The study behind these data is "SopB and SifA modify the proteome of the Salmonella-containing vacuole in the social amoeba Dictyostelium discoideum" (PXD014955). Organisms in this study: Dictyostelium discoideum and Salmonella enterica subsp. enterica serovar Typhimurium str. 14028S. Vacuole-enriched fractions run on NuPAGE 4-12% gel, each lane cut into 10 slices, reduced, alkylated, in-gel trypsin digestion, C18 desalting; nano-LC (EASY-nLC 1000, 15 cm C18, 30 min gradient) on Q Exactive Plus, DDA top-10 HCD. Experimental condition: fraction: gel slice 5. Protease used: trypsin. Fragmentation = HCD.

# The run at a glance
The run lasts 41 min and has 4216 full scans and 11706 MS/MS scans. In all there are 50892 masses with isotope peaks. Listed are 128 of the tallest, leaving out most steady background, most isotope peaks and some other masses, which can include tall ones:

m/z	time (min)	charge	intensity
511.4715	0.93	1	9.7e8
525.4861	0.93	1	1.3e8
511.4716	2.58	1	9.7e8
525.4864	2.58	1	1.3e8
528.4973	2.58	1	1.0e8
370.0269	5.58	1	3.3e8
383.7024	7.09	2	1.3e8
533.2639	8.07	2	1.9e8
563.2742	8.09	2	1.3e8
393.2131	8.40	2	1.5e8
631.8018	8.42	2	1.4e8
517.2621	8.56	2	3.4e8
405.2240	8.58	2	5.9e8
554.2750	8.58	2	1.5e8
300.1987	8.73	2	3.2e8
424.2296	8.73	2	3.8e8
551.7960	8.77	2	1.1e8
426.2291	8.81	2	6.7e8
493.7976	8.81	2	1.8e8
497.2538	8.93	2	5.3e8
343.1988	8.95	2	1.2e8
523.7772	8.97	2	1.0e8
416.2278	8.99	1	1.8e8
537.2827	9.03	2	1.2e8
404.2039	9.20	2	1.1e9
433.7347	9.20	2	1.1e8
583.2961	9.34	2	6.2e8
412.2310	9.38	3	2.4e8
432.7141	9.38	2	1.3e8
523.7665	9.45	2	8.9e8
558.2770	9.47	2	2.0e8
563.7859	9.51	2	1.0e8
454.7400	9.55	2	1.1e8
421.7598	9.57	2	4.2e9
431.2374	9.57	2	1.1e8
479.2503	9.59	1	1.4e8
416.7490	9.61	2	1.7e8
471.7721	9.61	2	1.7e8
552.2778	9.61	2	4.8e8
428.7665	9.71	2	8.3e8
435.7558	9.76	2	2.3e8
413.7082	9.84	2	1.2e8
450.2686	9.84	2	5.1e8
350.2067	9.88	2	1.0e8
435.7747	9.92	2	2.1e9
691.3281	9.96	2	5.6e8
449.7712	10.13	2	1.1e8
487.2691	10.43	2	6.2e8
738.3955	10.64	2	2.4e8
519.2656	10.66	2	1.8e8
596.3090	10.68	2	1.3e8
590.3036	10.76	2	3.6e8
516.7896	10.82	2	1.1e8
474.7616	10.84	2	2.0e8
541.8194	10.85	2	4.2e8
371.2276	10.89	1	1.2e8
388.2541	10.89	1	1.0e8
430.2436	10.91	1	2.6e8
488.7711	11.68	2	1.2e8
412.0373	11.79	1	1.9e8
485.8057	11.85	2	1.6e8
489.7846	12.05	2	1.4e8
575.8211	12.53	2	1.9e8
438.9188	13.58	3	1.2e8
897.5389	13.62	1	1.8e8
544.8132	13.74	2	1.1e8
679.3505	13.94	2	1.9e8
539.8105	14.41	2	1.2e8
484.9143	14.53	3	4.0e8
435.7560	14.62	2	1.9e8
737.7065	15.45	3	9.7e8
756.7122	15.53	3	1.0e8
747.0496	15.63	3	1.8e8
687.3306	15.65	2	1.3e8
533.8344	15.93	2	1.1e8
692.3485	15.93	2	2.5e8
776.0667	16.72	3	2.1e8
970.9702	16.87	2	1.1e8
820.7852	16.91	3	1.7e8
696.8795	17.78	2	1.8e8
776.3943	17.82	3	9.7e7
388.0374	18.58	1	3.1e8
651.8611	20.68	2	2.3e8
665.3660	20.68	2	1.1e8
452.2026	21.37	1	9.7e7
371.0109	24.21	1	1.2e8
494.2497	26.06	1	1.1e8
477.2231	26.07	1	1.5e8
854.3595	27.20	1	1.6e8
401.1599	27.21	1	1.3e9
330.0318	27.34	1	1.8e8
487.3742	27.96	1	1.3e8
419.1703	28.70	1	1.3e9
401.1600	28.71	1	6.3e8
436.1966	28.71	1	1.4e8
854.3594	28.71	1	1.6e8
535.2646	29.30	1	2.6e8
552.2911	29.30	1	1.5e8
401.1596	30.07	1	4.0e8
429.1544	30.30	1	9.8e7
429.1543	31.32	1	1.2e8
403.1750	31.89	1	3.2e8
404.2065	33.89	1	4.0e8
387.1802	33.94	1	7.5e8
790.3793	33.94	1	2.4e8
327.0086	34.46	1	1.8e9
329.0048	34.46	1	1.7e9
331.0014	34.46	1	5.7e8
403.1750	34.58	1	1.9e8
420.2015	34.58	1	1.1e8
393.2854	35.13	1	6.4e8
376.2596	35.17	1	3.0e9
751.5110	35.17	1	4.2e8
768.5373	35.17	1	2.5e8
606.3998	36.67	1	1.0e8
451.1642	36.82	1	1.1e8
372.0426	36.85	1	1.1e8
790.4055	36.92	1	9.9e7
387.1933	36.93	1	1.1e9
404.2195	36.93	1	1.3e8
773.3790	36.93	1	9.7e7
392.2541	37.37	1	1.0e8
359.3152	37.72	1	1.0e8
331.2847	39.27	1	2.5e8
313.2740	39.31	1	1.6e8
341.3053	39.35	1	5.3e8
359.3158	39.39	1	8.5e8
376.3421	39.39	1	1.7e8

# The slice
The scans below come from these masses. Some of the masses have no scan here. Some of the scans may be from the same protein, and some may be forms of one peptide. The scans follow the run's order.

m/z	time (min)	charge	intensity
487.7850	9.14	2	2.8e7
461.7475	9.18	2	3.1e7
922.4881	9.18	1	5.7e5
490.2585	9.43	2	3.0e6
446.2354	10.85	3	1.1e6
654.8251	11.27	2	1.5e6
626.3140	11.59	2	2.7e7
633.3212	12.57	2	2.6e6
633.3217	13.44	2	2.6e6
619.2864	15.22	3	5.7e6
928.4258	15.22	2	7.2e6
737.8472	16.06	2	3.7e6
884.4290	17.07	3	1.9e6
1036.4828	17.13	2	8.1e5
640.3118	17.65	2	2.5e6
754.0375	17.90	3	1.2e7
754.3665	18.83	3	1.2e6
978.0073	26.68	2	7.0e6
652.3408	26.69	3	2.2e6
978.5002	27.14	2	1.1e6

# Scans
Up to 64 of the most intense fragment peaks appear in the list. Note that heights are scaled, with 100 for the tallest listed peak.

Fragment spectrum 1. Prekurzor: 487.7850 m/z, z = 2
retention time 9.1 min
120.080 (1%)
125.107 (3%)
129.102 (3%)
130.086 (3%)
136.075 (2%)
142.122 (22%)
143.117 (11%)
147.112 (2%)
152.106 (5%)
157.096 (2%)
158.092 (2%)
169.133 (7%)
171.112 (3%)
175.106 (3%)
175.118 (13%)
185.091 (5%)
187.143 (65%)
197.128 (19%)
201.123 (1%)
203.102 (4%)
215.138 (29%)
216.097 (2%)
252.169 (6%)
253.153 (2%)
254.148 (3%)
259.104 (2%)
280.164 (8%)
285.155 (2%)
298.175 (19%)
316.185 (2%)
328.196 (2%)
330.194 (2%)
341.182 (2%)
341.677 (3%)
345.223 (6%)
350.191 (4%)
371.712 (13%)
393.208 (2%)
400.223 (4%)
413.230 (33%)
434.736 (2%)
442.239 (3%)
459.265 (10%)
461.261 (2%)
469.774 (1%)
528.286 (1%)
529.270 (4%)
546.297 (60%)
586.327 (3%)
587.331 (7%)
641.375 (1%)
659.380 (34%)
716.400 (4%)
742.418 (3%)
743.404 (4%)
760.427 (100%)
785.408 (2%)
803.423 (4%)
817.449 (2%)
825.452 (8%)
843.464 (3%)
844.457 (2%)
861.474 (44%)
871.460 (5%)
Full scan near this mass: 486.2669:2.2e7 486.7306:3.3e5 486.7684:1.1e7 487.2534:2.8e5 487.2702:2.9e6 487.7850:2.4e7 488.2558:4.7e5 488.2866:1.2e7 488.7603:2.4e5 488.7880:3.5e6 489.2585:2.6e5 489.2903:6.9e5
Peptide: ITTLSNGIR
Confidence in the match: 99%
Source protein: Mitochondrial-processing peptidase subunit beta (mppB, Q4W6B5)
Assigned peaks: 175.118: y1, 345.223: y3, 459.265: y4, 546.297: y5, 659.380: y6, 330.194: y6 2+, 760.427: y7, 861.474: y8, 215.138: b2, 316.185: b3, 158.092: y1-NH3, 328.196: y3-NH3, 442.239: y4-NH3, 528.286: y5-H2O, 529.270: y5-NH3, 641.375: y6-H2O, 742.418: y7-H2O, 743.404: y7-NH3, 371.712: y7-H2O 2+, 843.464: y8-H2O, 197.128: b2-H2O, 298.175: b3-H2O, 187.143: a2, 143.117: int GI-CO, 171.112: int GI, 175.106: int TT-CO, 185.091: int TT-H2O, 201.123: int LS, 203.102: int TT, 259.104: int SNG, 285.155: int NGI

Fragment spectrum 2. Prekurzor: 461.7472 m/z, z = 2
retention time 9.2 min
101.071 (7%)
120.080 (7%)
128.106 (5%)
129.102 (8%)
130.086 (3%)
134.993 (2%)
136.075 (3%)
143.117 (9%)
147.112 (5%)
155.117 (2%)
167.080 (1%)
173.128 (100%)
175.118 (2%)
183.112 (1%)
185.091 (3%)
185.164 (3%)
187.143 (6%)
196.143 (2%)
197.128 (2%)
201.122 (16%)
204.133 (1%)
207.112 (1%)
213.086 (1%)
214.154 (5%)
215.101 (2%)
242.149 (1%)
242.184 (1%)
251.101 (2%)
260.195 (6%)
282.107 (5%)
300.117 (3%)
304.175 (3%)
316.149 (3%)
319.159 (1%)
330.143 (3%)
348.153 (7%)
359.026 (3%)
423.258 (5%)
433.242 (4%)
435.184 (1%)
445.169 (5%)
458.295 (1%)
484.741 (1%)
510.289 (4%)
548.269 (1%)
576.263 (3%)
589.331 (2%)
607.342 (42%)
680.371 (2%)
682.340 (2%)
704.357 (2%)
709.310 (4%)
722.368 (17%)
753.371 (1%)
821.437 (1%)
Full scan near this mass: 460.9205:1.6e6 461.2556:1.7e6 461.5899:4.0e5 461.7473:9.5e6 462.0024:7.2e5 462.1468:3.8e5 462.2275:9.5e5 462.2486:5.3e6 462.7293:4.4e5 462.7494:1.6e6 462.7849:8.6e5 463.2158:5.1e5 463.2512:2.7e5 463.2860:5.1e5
Peptide: TVDPSYLK
Confidence in the match: 99%
Source protein: Mitochondrial-processing peptidase subunit beta (mppB, Q4W6B5)
Assigned peaks: 147.112: y1, 260.195: y2, 423.258: y3, 510.289: y4, 607.342: y5, 304.175: y5 2+, 722.368: y6, 821.437: y7, 201.122: b2, 316.149: b3, 129.102: y1-H2O, 130.086: y1-NH3, 242.184: y2-H2O, 589.331: y5-H2O, 704.357: y6-H2O, 183.112: b2-H2O, 173.128: a2, 167.080: int PS-H2O, 185.091: int PS, 213.086: int DP, 215.101: int VD, 251.101: int SY, 282.107: int DPS-H2O, 300.117: int DPS, 330.143: int PSY-H2O, 348.153: int PSY, 136.075: Imm-Y

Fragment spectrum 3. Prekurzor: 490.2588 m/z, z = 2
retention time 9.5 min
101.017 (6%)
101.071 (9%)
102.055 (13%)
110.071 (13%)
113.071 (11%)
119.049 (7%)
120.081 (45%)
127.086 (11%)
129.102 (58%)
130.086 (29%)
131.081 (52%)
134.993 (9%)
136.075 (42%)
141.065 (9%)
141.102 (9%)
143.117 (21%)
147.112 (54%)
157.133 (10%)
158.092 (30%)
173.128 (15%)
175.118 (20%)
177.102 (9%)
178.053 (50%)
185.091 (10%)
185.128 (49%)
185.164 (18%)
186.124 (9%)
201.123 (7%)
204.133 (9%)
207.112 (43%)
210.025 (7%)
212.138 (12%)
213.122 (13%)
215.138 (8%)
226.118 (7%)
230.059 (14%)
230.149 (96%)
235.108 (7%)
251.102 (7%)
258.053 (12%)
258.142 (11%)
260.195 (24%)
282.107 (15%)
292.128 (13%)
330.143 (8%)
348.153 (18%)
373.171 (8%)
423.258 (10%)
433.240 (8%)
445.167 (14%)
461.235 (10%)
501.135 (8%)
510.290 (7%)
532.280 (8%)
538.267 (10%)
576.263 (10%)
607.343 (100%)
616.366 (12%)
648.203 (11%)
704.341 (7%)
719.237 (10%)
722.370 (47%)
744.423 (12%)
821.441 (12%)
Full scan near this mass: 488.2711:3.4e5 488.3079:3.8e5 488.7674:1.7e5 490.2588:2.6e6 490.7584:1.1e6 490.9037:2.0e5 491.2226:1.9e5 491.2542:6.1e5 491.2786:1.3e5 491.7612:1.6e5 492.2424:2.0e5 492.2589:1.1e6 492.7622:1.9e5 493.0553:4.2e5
Against scan 2, this peptide measures about 57.02 Da heavier. Recurring here: scan 2's y1, y2, y3, y4, y5, y6 and y7. Shifted by that mass: that scan's b2 to 258.142, b3 to 373.171.
Peptide: (cam)-TVDPSYLK
Confidence in the match: 85%
Source protein: Mitochondrial-processing peptidase subunit beta (mppB, Q4W6B5)
Assigned peaks: 147.112: y1, 260.195: y2, 423.258: y3, 510.290: y4, 607.343: y5, 722.370: y6, 821.441: y7, 258.142: b2, 373.171: b3, 129.102: y1-H2O, 130.086: y1-NH3, 131.081: a1, 230.149: a2, 330.143: int PSY-H2O, 348.153: int PSY, 461.235: int PSYL, 136.075: Imm-Y

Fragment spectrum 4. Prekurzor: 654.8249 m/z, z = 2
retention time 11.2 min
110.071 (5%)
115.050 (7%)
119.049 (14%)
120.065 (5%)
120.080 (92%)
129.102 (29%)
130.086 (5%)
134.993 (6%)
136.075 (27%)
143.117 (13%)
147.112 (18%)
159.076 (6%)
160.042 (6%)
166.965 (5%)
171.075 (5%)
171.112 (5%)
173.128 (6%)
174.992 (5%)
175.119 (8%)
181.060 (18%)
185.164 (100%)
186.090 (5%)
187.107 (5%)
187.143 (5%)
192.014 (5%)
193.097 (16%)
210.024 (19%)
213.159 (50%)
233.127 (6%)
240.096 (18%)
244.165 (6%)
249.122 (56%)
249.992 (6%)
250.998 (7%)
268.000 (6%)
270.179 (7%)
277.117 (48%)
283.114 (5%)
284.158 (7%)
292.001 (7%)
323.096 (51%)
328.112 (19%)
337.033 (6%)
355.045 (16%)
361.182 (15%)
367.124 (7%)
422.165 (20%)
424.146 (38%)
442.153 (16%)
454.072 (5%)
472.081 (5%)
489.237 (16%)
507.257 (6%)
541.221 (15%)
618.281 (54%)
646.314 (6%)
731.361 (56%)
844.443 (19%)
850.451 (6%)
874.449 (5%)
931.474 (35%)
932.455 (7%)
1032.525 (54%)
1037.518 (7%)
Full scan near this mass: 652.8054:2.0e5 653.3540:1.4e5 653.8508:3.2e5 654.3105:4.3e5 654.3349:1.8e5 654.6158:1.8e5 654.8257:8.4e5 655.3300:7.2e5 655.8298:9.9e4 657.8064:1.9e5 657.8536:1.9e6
Peptide: FETSLIEQE(cam)R
Confidence in the match: 90%
Source protein: Mitochondrial-processing peptidase subunit beta (mppB, Q4W6B5)
Assigned peaks: 175.119: y1, 361.182: y2, 489.237: y3, 618.281: y4, 731.361: y5, 844.443: y6, 931.474: y7, 1032.525: y8, 277.117: b2, 249.122: a2, 646.314: prec-NH3 2+, 120.080: Imm-F

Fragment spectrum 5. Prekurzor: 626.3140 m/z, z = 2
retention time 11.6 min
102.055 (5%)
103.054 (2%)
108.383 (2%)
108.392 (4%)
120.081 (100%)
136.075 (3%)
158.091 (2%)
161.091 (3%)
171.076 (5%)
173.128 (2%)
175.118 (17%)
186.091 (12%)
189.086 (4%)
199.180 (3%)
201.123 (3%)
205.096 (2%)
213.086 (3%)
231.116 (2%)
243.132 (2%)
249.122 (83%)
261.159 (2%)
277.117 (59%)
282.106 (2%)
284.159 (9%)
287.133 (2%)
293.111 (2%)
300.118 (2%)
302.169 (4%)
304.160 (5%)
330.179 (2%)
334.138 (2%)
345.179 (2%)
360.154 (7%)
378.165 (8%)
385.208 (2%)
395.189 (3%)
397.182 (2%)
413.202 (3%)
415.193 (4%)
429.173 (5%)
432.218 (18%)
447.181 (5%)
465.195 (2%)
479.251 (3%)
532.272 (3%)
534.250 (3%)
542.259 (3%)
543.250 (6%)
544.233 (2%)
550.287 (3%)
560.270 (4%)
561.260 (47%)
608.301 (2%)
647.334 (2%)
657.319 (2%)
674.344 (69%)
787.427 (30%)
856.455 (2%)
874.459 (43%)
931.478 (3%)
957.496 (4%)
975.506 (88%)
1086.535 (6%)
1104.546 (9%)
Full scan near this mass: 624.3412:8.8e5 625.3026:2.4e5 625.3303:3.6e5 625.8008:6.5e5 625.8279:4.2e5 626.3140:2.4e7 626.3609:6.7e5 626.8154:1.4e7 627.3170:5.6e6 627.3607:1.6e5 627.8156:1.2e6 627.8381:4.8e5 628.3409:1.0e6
Relative to scan 4, the neutral mass is about 57.02 Da lighter. Recurring here: that scan's b2 and y1. Moved by the same mass: that scan's y2 to 304.160, y3 to 432.218, y4 to 561.260, y5 to 674.344, y6 to 787.427.
Peptide: FETSLIEQER
Confidence in the match: 99%
Source protein: Mitochondrial-processing peptidase subunit beta (mppB, Q4W6B5)
Assigned peaks: 175.118: y1, 304.160: y2, 432.218: y3, 561.260: y4, 674.344: y5, 787.427: y6, 874.459: y7, 975.506: y8, 1104.546: y9, 277.117: b2, 378.165: b3, 465.195: b4, 158.091: y1-NH3, 287.133: y2-NH3, 415.193: y3-NH3, 543.250: y4-H2O, 544.233: y4-NH3, 657.319: y5-NH3, 385.208: y6-H2O 2+, 856.455: y7-H2O, 957.496: y8-H2O, 479.251: y8-H2O 2+, 1086.535: y9-H2O, 360.154: b3-H2O, 447.181: b4-H2O, 560.270: b5-H2O, 249.122: a2, 161.091: int TS-CO, 171.076: int TS-H2O, 173.128: int SL-CO, 189.086: int TS, 201.123: int SL, 243.132: int IE, 284.159: int TSL-H2O, 302.169: int TSL, 102.055: Imm-E, 120.081: Imm-F

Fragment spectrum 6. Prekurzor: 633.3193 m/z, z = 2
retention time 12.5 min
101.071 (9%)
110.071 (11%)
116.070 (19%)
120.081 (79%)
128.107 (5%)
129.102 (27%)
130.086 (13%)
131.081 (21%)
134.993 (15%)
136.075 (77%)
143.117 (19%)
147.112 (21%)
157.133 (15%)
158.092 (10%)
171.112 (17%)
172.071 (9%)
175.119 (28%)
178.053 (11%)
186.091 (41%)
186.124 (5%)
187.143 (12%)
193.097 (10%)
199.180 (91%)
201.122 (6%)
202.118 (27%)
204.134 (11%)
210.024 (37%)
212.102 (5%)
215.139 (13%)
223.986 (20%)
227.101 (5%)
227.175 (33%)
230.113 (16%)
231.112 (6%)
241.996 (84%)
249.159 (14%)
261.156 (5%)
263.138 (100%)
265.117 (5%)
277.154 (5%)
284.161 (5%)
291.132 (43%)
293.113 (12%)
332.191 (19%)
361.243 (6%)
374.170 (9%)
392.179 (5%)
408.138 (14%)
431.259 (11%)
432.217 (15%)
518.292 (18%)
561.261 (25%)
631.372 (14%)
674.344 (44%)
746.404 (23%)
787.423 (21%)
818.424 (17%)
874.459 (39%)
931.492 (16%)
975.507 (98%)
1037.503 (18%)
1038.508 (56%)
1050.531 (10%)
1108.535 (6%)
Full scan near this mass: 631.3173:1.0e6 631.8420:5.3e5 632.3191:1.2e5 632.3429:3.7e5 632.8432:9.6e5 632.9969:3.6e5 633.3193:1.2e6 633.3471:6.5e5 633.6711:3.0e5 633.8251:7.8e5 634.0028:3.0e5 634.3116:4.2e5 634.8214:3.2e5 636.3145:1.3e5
Relative to scan 5, this peptide measures about 14.01 Da heavier. Shared peaks include that scan's y1, y3, y4, y5, y6, y7 and y8. Shifted by that mass: scan 5's b2 to 291.132, b3 to 392.179.
Peptide: FE(me)TSLIEQER
Confidence in the match: 90%
Source protein: Mitochondrial-processing peptidase subunit beta (mppB, Q4W6B5)
Assigned peaks: 175.119: y1, 432.217: y3, 561.261: y4, 674.344: y5, 787.423: y6, 874.459: y7, 975.507: y8, 291.132: b2, 392.179: b3, 158.092: y1-NH3, 374.170: b3-H2O, 263.138: a2, 101.071: Imm-Q, 120.081: Imm-F

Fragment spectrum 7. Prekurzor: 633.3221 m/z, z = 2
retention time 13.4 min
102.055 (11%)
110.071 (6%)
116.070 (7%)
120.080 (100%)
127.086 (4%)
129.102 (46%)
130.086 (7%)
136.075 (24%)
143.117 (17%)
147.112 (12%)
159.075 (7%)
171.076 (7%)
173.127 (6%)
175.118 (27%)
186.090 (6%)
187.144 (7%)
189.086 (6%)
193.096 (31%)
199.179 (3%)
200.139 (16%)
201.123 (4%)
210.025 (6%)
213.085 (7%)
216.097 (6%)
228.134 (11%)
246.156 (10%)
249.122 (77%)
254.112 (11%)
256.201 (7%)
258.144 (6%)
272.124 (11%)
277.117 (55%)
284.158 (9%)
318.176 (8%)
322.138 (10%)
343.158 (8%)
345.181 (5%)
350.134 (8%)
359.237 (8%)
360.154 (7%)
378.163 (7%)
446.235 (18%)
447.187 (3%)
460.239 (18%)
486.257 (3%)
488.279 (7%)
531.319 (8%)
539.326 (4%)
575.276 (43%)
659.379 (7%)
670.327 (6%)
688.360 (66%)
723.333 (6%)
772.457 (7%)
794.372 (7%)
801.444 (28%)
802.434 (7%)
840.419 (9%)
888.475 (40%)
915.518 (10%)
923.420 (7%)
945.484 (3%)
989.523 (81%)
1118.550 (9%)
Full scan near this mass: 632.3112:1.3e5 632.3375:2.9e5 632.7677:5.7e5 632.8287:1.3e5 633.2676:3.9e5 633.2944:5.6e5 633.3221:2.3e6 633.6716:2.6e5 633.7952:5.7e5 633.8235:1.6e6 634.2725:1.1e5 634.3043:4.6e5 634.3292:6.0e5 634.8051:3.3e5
Against scan 5, the neutral mass is about 14.02 Da heavier. Recurring here: that scan's b2, b3 and y1. Shifted by that mass: scan 5's y2 to 318.176, y3 to 446.235, y4 to 575.276, y5 to 688.360, y6 to 801.444.
Peptide: FETSLIEQE(me)R
Confidence in the match: 90%
Source protein: Mitochondrial-processing peptidase subunit beta (mppB, Q4W6B5)
Assigned peaks: 175.118: y1, 318.176: y2, 446.235: y3, 575.276: y4, 688.360: y5, 801.444: y6, 888.475: y7, 989.523: y8, 277.117: b2, 378.163: b3, 486.257: y8-H2O 2+, 360.154: b3-H2O, 447.187: b4-H2O, 249.122: a2, 171.076: int TS-H2O, 173.127: int SL-CO, 189.086: int TS, 201.123: int SL, 254.112: int QE(me)-H2O, 272.124: int QE(me), 102.055: Imm-E, 120.080: Imm-F

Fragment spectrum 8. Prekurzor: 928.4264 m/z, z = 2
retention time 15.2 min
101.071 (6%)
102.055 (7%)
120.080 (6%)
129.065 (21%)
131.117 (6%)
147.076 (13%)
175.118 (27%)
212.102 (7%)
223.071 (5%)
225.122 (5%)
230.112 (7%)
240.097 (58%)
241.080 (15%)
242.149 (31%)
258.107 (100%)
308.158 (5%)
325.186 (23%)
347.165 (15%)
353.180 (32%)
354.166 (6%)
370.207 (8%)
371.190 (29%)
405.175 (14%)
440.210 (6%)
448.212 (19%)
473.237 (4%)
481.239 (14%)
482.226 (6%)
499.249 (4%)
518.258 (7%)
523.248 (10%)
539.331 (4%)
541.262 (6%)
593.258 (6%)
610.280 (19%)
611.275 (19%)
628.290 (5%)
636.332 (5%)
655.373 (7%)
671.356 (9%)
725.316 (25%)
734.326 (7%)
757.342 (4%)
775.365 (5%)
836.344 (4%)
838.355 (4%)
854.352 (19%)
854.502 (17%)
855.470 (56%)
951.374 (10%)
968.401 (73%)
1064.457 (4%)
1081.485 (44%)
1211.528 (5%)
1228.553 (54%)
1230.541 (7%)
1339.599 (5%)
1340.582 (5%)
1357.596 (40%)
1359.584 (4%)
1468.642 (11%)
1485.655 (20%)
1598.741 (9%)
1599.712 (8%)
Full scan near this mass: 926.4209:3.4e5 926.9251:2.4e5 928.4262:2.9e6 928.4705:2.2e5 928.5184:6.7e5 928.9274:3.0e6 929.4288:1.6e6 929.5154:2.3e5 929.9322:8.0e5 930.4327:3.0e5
Peptide: EQIQEFINENYTGDR
Confidence in the match: 99%
Source protein: Mitochondrial-processing peptidase subunit beta (mppB, Q4W6B5)
Assigned peaks: 175.118: y1, 347.165: y3, 448.212: y4, 611.275: y5, 725.316: y6, 854.352: y7, 968.401: y8, 1081.485: y9, 1228.553: y10, 1357.596: y11, 1485.655: y12, 1598.741: y13, 258.107: b2, 371.190: b3, 499.249: b4, 628.290: b5, 775.365: b6, 836.344: y7-H2O, 951.374: y8-NH3, 1064.457: y9-NH3, 1211.528: y10-NH3, 734.326: y12-H2O 2+, 240.097: b2-H2O, 241.080: b2-NH3, 353.180: b3-H2O, 354.166: b3-NH3, 481.239: b4-H2O, 482.226: b4-NH3, 610.280: b5-H2O, 757.342: b6-H2O, 102.055: a1, 230.112: a2, 242.149: int QI, 370.207: int QIQ, 405.175: int QEF, 518.258: int IQEF, 101.071: Imm-Q, 120.080: Imm-F

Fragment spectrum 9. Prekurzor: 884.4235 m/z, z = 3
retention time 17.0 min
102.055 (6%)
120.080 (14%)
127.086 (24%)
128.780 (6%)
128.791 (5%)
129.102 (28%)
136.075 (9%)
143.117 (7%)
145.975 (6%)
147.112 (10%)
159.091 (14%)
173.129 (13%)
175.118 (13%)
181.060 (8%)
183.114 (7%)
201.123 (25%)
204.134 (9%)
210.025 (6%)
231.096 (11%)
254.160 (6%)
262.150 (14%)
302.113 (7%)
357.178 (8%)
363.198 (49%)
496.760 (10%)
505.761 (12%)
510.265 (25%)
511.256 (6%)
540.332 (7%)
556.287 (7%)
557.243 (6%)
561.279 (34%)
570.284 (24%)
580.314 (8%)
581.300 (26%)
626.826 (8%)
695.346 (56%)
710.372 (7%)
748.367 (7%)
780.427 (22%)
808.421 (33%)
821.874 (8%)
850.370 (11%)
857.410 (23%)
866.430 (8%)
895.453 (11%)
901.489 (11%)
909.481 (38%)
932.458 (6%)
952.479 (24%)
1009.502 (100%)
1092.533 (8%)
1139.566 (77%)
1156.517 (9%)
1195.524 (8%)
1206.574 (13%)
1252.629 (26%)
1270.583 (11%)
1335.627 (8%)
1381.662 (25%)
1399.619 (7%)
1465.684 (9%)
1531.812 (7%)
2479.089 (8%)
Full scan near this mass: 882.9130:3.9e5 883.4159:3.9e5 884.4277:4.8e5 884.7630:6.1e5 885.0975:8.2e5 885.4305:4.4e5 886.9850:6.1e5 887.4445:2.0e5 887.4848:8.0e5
Peptide: RPTPQSIETEIENM(ox)GGSLNAFTSR
Confidence in the match: 90%
Source protein: Mitochondrial-processing peptidase subunit beta (mppB, Q4W6B5)
Assigned peaks: 175.118: y1, 262.150: y2, 363.198: y3, 510.265: y4, 581.300: y5, 695.346: y6, 808.421: y7, 895.453: y8, 952.479: y9, 1009.502: y10, 1156.517: y11, 1270.583: y12, 1399.619: y13, 254.160: b2, 580.314: b5, 780.427: b7, 909.481: b8, 505.761: b9 2+, 1139.566: b10, 570.284: b10 2+, 1252.629: b11, 626.826: b11 2+, 1381.662: b12, 748.367: b13 2+, 821.874: b14 2+, 1092.533: y11-CH4SO, 1206.574: y12-CH4SO, 1335.627: y13-CH4SO, 496.760: b9-H2O 2+, 561.279: b10-H2O 2+, 173.129: int SI-CO, 183.114: int SI-H2O, 201.123: int SI, 231.096: int ET, 357.178: int IEN, 102.055: Imm-E, 120.080: Imm-F

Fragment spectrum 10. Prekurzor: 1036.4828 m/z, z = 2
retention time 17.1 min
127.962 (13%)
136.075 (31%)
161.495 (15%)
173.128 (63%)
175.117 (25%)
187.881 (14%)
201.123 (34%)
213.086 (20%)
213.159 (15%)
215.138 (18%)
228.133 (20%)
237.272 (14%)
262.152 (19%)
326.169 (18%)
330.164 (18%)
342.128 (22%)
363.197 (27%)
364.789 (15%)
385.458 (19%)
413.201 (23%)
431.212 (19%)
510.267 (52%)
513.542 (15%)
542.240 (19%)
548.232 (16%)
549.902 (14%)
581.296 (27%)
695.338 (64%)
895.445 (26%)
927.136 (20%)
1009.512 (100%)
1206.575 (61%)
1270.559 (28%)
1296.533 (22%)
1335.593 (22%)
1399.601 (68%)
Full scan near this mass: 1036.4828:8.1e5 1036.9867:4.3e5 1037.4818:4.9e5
Against scan 9, this peptide measures about 579.30 Da lighter. Recurring here: scan 9's y1, y2, y3, y4, y5, y6, y10 and y13.
Peptide: SIETEIENM(ox)GGSLNAFTSR
Confidence in the match: 99%
Source protein: Mitochondrial-processing peptidase subunit beta (mppB, Q4W6B5)
Assigned peaks: 175.117: y1, 262.152: y2, 363.197: y3, 510.267: y4, 581.296: y5, 695.338: y6, 1009.512: y10, 1399.601: y13, 201.123: b2, 330.164: b3, 431.212: b4, 1206.575: y12-CH4SO, 413.201: b4-H2O, 542.240: b5-H2O, 173.128: a2, 228.133: int LN

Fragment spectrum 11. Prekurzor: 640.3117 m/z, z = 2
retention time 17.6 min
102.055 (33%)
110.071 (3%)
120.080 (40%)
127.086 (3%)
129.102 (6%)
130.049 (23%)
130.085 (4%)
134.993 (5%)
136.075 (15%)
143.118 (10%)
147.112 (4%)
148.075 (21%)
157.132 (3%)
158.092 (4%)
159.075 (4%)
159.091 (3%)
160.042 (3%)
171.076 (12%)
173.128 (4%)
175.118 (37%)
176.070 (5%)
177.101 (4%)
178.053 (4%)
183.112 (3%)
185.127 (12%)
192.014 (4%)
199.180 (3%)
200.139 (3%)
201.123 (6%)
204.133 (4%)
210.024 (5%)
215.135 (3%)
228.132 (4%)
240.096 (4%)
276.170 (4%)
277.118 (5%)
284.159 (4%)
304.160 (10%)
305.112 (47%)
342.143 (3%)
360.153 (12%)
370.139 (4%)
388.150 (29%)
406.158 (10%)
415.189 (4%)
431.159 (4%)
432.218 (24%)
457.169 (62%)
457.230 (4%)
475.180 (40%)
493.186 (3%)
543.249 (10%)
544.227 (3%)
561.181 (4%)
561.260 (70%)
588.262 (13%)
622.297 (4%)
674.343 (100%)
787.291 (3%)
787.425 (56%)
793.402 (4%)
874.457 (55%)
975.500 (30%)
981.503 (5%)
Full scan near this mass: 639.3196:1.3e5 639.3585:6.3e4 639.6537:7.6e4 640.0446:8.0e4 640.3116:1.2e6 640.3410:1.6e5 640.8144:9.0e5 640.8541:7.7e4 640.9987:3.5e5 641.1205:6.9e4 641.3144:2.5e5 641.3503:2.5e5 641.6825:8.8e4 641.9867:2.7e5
Against scan 5, the neutral mass is about 28.00 Da heavier. The peaks in common include scan 5's y1, y2, y3, y4, y5, y6, y7 and y8. Shifted by that mass: scan 5's b2 to 305.112, b3 to 406.158, b4 to 493.186.
Peptide: (fo)-FETSLIEQER
Confidence in the match: 90%
Source protein: Mitochondrial-processing peptidase subunit beta (mppB, Q4W6B5)
Assigned peaks: 175.118: y1, 304.160: y2, 432.218: y3, 561.260: y4, 674.343: y5, 787.425: y6, 874.457: y7, 975.500: y8, 176.070: b1, 305.112: b2, 406.158: b3, 493.186: b4, 158.092: y1-NH3, 415.189: y3-NH3, 543.249: y4-H2O, 388.150: b3-H2O, 475.180: b4-H2O, 588.262: b5-H2O, 148.075: a1, 277.118: a2, 173.128: int SL-CO, 183.112: int SL-H2O, 201.123: int SL, 102.055: Imm-E, 120.080: Imm-F

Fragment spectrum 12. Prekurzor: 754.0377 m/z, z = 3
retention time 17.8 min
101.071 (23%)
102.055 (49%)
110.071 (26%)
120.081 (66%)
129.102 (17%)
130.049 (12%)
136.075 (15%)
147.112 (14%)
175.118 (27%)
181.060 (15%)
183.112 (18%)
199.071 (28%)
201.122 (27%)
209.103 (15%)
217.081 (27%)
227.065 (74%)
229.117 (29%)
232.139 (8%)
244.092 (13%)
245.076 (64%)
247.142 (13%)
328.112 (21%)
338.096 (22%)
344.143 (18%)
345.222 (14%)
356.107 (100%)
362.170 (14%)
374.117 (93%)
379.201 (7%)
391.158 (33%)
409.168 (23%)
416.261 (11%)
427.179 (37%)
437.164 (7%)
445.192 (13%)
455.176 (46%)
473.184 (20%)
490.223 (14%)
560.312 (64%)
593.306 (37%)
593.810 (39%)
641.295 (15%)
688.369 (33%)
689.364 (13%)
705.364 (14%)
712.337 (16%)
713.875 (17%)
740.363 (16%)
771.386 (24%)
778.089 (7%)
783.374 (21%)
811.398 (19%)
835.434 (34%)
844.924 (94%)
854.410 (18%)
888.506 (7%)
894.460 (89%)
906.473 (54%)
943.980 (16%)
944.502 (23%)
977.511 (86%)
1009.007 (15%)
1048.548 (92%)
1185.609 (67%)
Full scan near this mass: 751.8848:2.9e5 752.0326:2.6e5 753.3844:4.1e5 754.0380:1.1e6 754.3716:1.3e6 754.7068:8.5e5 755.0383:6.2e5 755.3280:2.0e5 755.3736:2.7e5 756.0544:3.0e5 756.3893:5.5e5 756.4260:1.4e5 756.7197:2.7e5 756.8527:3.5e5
Peptide: EDEVVFDQLHAAAFQGSALGR
Confidence in the match: 99%
Source protein: Mitochondrial-processing peptidase subunit beta (mppB, Q4W6B5)
Assigned peaks: 175.118: y1, 232.139: y2, 345.222: y3, 416.261: y4, 560.312: y6, 688.369: y7, 835.434: y8, 906.473: y9, 977.511: y10, 1048.548: y11, 1185.609: y12, 593.306: y12 2+, 713.875: y14 2+, 771.386: y15 2+, 844.924: y16 2+, 894.460: y17 2+, 245.076: b2, 374.117: b3, 473.184: b4, 705.364: y14-NH3 2+, 227.065: b2-H2O, 356.107: b3-H2O, 455.176: b4-H2O, 102.055: a1, 217.081: a2, 445.192: a4, 201.122: int EV-CO, 209.103: int HA, 229.117: int EV, 244.092: int DQ, 247.142: int VF, 344.143: int DEV, 362.170: int VFD, 391.158: int FDQ, 490.223: int VFDQ, 101.071: Imm-Q, 110.071: Imm-H, 120.081: Imm-F, 593.810: y12 2+ M+1

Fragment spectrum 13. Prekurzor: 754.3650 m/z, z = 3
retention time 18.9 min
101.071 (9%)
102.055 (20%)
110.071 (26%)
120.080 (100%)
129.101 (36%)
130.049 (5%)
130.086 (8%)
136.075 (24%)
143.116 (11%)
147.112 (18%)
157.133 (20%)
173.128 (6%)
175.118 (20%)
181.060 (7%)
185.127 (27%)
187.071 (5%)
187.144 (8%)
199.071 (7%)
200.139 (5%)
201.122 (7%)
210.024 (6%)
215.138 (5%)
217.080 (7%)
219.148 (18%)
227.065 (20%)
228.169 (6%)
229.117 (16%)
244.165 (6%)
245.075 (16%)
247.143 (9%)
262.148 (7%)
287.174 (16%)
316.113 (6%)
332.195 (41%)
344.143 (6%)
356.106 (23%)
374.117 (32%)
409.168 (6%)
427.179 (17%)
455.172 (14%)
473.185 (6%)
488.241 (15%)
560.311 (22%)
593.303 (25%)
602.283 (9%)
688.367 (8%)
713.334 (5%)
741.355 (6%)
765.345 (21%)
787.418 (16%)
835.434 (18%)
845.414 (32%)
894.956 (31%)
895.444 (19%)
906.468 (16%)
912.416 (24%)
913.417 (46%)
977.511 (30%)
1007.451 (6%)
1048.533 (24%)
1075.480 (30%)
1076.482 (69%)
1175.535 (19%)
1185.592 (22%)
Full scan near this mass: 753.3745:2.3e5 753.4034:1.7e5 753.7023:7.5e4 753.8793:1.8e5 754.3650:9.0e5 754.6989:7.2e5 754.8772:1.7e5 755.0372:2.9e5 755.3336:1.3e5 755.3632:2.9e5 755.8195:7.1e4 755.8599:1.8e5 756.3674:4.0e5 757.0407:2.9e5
Relative to scan 12, the neutral mass is about 0.98 Da heavier. Shared peaks include scan 12's y6, y7, y8, y9, y10, y11, y12 and y12 2+. Moved by the same mass, divided by the ion's charge: that scan's y16 2+ to 845.414, y17 2+ to 894.956.
Peptide: EDEVVFDQ(deam)LHAAAFQGSALGR
Confidence in the match: 95%
Source protein: Mitochondrial-processing peptidase subunit beta (mppB, Q4W6B5)
Assigned peaks: 175.118: y1, 560.311: y6, 688.367: y7, 835.434: y8, 906.468: y9, 977.511: y10, 1048.533: y11, 1185.592: y12, 593.303: y12 2+, 845.414: y16 2+, 894.956: y17 2+, 245.075: b2, 374.117: b3, 473.185: b4, 1076.482: b9, 227.065: b2-H2O, 356.106: b3-H2O, 455.172: b4-H2O, 102.055: a1, 217.080: a2, 157.133: int AL-CO, 185.127: int AL, 201.122: int EV-CO, 219.148: int VF-CO, 229.117: int EV, 247.143: int VF, 344.143: int DEV, 101.071: Imm-Q, 110.071: Imm-H, 120.080: Imm-F

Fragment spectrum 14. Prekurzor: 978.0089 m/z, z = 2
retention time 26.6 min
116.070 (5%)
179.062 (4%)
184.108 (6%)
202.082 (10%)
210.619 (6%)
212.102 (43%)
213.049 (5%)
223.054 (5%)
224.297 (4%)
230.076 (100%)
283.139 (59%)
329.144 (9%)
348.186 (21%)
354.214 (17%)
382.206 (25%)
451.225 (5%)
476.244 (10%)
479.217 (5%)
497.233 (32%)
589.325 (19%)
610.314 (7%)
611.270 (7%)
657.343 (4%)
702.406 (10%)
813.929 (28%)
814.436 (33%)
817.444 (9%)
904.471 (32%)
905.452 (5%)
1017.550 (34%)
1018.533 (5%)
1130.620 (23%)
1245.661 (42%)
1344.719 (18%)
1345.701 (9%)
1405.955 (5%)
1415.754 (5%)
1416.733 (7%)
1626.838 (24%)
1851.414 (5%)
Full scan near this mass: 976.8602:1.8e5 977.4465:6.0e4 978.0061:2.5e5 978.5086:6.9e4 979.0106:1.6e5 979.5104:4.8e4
Peptide: DNVPNAVDILSDILQNSK
Confidence in the match: 99%
Source protein: Mitochondrial-processing peptidase subunit beta (mppB, Q4W6B5)
Assigned peaks: 348.186: y3, 476.244: y4, 589.325: y5, 702.406: y6, 817.444: y7, 904.471: y8, 1017.550: y9, 1130.620: y10, 1245.661: y11, 1344.719: y12, 1415.754: y13, 1626.838: y15, 813.929: y15 2+, 230.076: b2, 329.144: b3, 611.270: b6, 213.049: b2-NH3, 202.082: a2, 184.108: int PN-CO, 212.102: int PN, 283.139: int PNA, 382.206: int VPNA, 497.233: int PNAVD, 610.314: int PNAVDI, 814.436: y15 2+ M+1

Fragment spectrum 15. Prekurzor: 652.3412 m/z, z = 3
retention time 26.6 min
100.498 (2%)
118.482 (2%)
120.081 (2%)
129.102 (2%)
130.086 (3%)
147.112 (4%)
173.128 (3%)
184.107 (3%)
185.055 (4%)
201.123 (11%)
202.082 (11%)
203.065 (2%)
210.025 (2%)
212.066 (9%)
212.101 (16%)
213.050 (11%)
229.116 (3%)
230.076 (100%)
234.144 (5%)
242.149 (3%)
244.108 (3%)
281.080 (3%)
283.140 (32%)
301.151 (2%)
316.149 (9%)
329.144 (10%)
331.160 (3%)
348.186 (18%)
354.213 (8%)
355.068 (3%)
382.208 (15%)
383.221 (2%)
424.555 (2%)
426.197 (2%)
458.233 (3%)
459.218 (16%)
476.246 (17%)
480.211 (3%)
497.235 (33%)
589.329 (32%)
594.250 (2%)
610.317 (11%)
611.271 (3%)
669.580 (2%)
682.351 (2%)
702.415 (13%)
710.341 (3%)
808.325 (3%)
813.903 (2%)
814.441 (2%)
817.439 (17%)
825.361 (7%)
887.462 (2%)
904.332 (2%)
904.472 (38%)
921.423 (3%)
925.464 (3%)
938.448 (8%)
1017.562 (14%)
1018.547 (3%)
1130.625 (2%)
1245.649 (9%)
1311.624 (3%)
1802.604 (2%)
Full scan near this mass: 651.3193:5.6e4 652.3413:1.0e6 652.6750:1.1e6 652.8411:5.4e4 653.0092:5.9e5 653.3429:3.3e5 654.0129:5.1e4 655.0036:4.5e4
Same neutral mass as scan 14, at another charge and at about the same time. The peaks in common include scan 14's y4, y5, y6, y7, y8, y9, y10 and y11.
Peptide: DNVPNAVDILSDILQNSK
Confidence in the match: 99%
Source protein: Mitochondrial-processing peptidase subunit beta (mppB, Q4W6B5)
Assigned peaks: 147.112: y1, 234.144: y2, 348.186: y3, 476.246: y4, 589.329: y5, 702.415: y6, 817.439: y7, 904.472: y8, 1017.562: y9, 1130.625: y10, 1245.649: y11, 230.076: b2, 329.144: b3, 426.197: b4, 611.271: b6, 710.341: b7, 825.361: b8, 938.448: b9, 129.102: y1-H2O, 130.086: y1-NH3, 331.160: y3-NH3, 458.233: y4-H2O, 459.218: y4-NH3, 212.066: b2-H2O, 213.050: b2-NH3, 594.250: b6-NH3, 921.423: b9-NH3, 202.082: a2, 301.151: a3, 682.351: a7, 173.128: int LS-CO, 184.107: int PN-CO, 185.055: int SD-H2O, 201.123: int LS, 203.065: int SD, 212.101: int PN, 229.116: int DI, 242.149: int LQ, 283.140: int PNA, 316.149: int LSD, 382.208: int VPNA, 497.235: int PNAVD, 610.317: int PNAVDI

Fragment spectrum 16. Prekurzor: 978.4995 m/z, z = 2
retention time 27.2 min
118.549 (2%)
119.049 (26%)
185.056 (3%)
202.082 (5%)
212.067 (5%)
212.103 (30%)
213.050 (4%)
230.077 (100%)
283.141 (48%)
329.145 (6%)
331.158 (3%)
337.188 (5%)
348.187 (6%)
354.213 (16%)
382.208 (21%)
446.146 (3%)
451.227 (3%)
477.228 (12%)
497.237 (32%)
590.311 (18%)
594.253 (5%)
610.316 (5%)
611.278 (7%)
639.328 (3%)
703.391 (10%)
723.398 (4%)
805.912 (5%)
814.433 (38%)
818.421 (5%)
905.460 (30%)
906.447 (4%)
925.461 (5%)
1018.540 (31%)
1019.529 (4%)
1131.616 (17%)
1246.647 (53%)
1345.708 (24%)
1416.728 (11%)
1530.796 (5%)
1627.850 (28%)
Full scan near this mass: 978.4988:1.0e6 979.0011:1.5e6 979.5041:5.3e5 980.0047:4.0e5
Relative to scan 14, the neutral mass is about 0.98 Da heavier. Shared peaks include scan 14's b2, b3, b6 and y3. Moved by the same mass: scan 14's y4 to 477.228, y5 to 590.311, y6 to 703.391, y7 to 818.421, y8 to 905.460.
Peptide: DNVPNAVDILSDILQ(deam)NSK
Confidence in the match: 98%
Source protein: Mitochondrial-processing peptidase subunit beta (mppB, Q4W6B5)
Assigned peaks: 348.187: y3, 477.228: y4, 590.311: y5, 703.391: y6, 818.421: y7, 905.460: y8, 1018.540: y9, 1131.616: y10, 1246.647: y11, 1345.708: y12, 1530.796: y14, 1627.850: y15, 814.433: y15 2+, 230.077: b2, 329.145: b3, 611.278: b6, 331.158: y3-NH3, 805.912: y15-NH3 2+, 212.067: b2-H2O, 213.050: b2-NH3, 594.253: b6-NH3, 202.082: a2, 212.103: int PN, 283.141: int PNA, 382.208: int VPNA, 497.237: int PNAVD, 610.316: int PNAVDI

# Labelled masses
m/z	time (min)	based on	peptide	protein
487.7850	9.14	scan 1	ITTLSNGIR	mppB
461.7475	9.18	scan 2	TVDPSYLK	mppB
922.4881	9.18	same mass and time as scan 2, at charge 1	TVDPSYLK	mppB
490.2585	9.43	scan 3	(cam)-TVDPSYLK	mppB
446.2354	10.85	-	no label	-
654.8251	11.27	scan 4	FETSLIEQE(cam)R	mppB
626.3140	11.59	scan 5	FETSLIEQER	mppB
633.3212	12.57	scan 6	FE(me)TSLIEQER	mppB
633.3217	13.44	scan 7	FETSLIEQE(me)R	mppB
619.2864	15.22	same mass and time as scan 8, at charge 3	EQIQEFINENYTGDR	mppB
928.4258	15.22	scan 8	EQIQEFINENYTGDR	mppB
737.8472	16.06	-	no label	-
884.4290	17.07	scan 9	RPTPQSIETEIENM(ox)GGSLNAFTSR	mppB
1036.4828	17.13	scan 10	SIETEIENM(ox)GGSLNAFTSR	mppB
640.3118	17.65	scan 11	(fo)-FETSLIEQER	mppB
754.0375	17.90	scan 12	EDEVVFDQLHAAAFQGSALGR	mppB
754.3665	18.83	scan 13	EDEVVFDQ(deam)LHAAAFQGSALGR	mppB
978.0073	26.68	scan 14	DNVPNAVDILSDILQNSK	mppB
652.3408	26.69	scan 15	DNVPNAVDILSDILQNSK	mppB
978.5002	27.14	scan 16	DNVPNAVDILSDILQ(deam)NSK	mppB

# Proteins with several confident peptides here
- Scans 1, 2, 3, 4, 5, 6, 7, 8, 9, 10, 11, 12, 13, 14, 15 and 16: 8 peptides of Mitochondrial-processing peptidase subunit beta (mppB, Q4W6B5). These scans cover residues 23-30, 37-45, 91-114, 126-153, 167-187 and 202-216 of its 469 residues.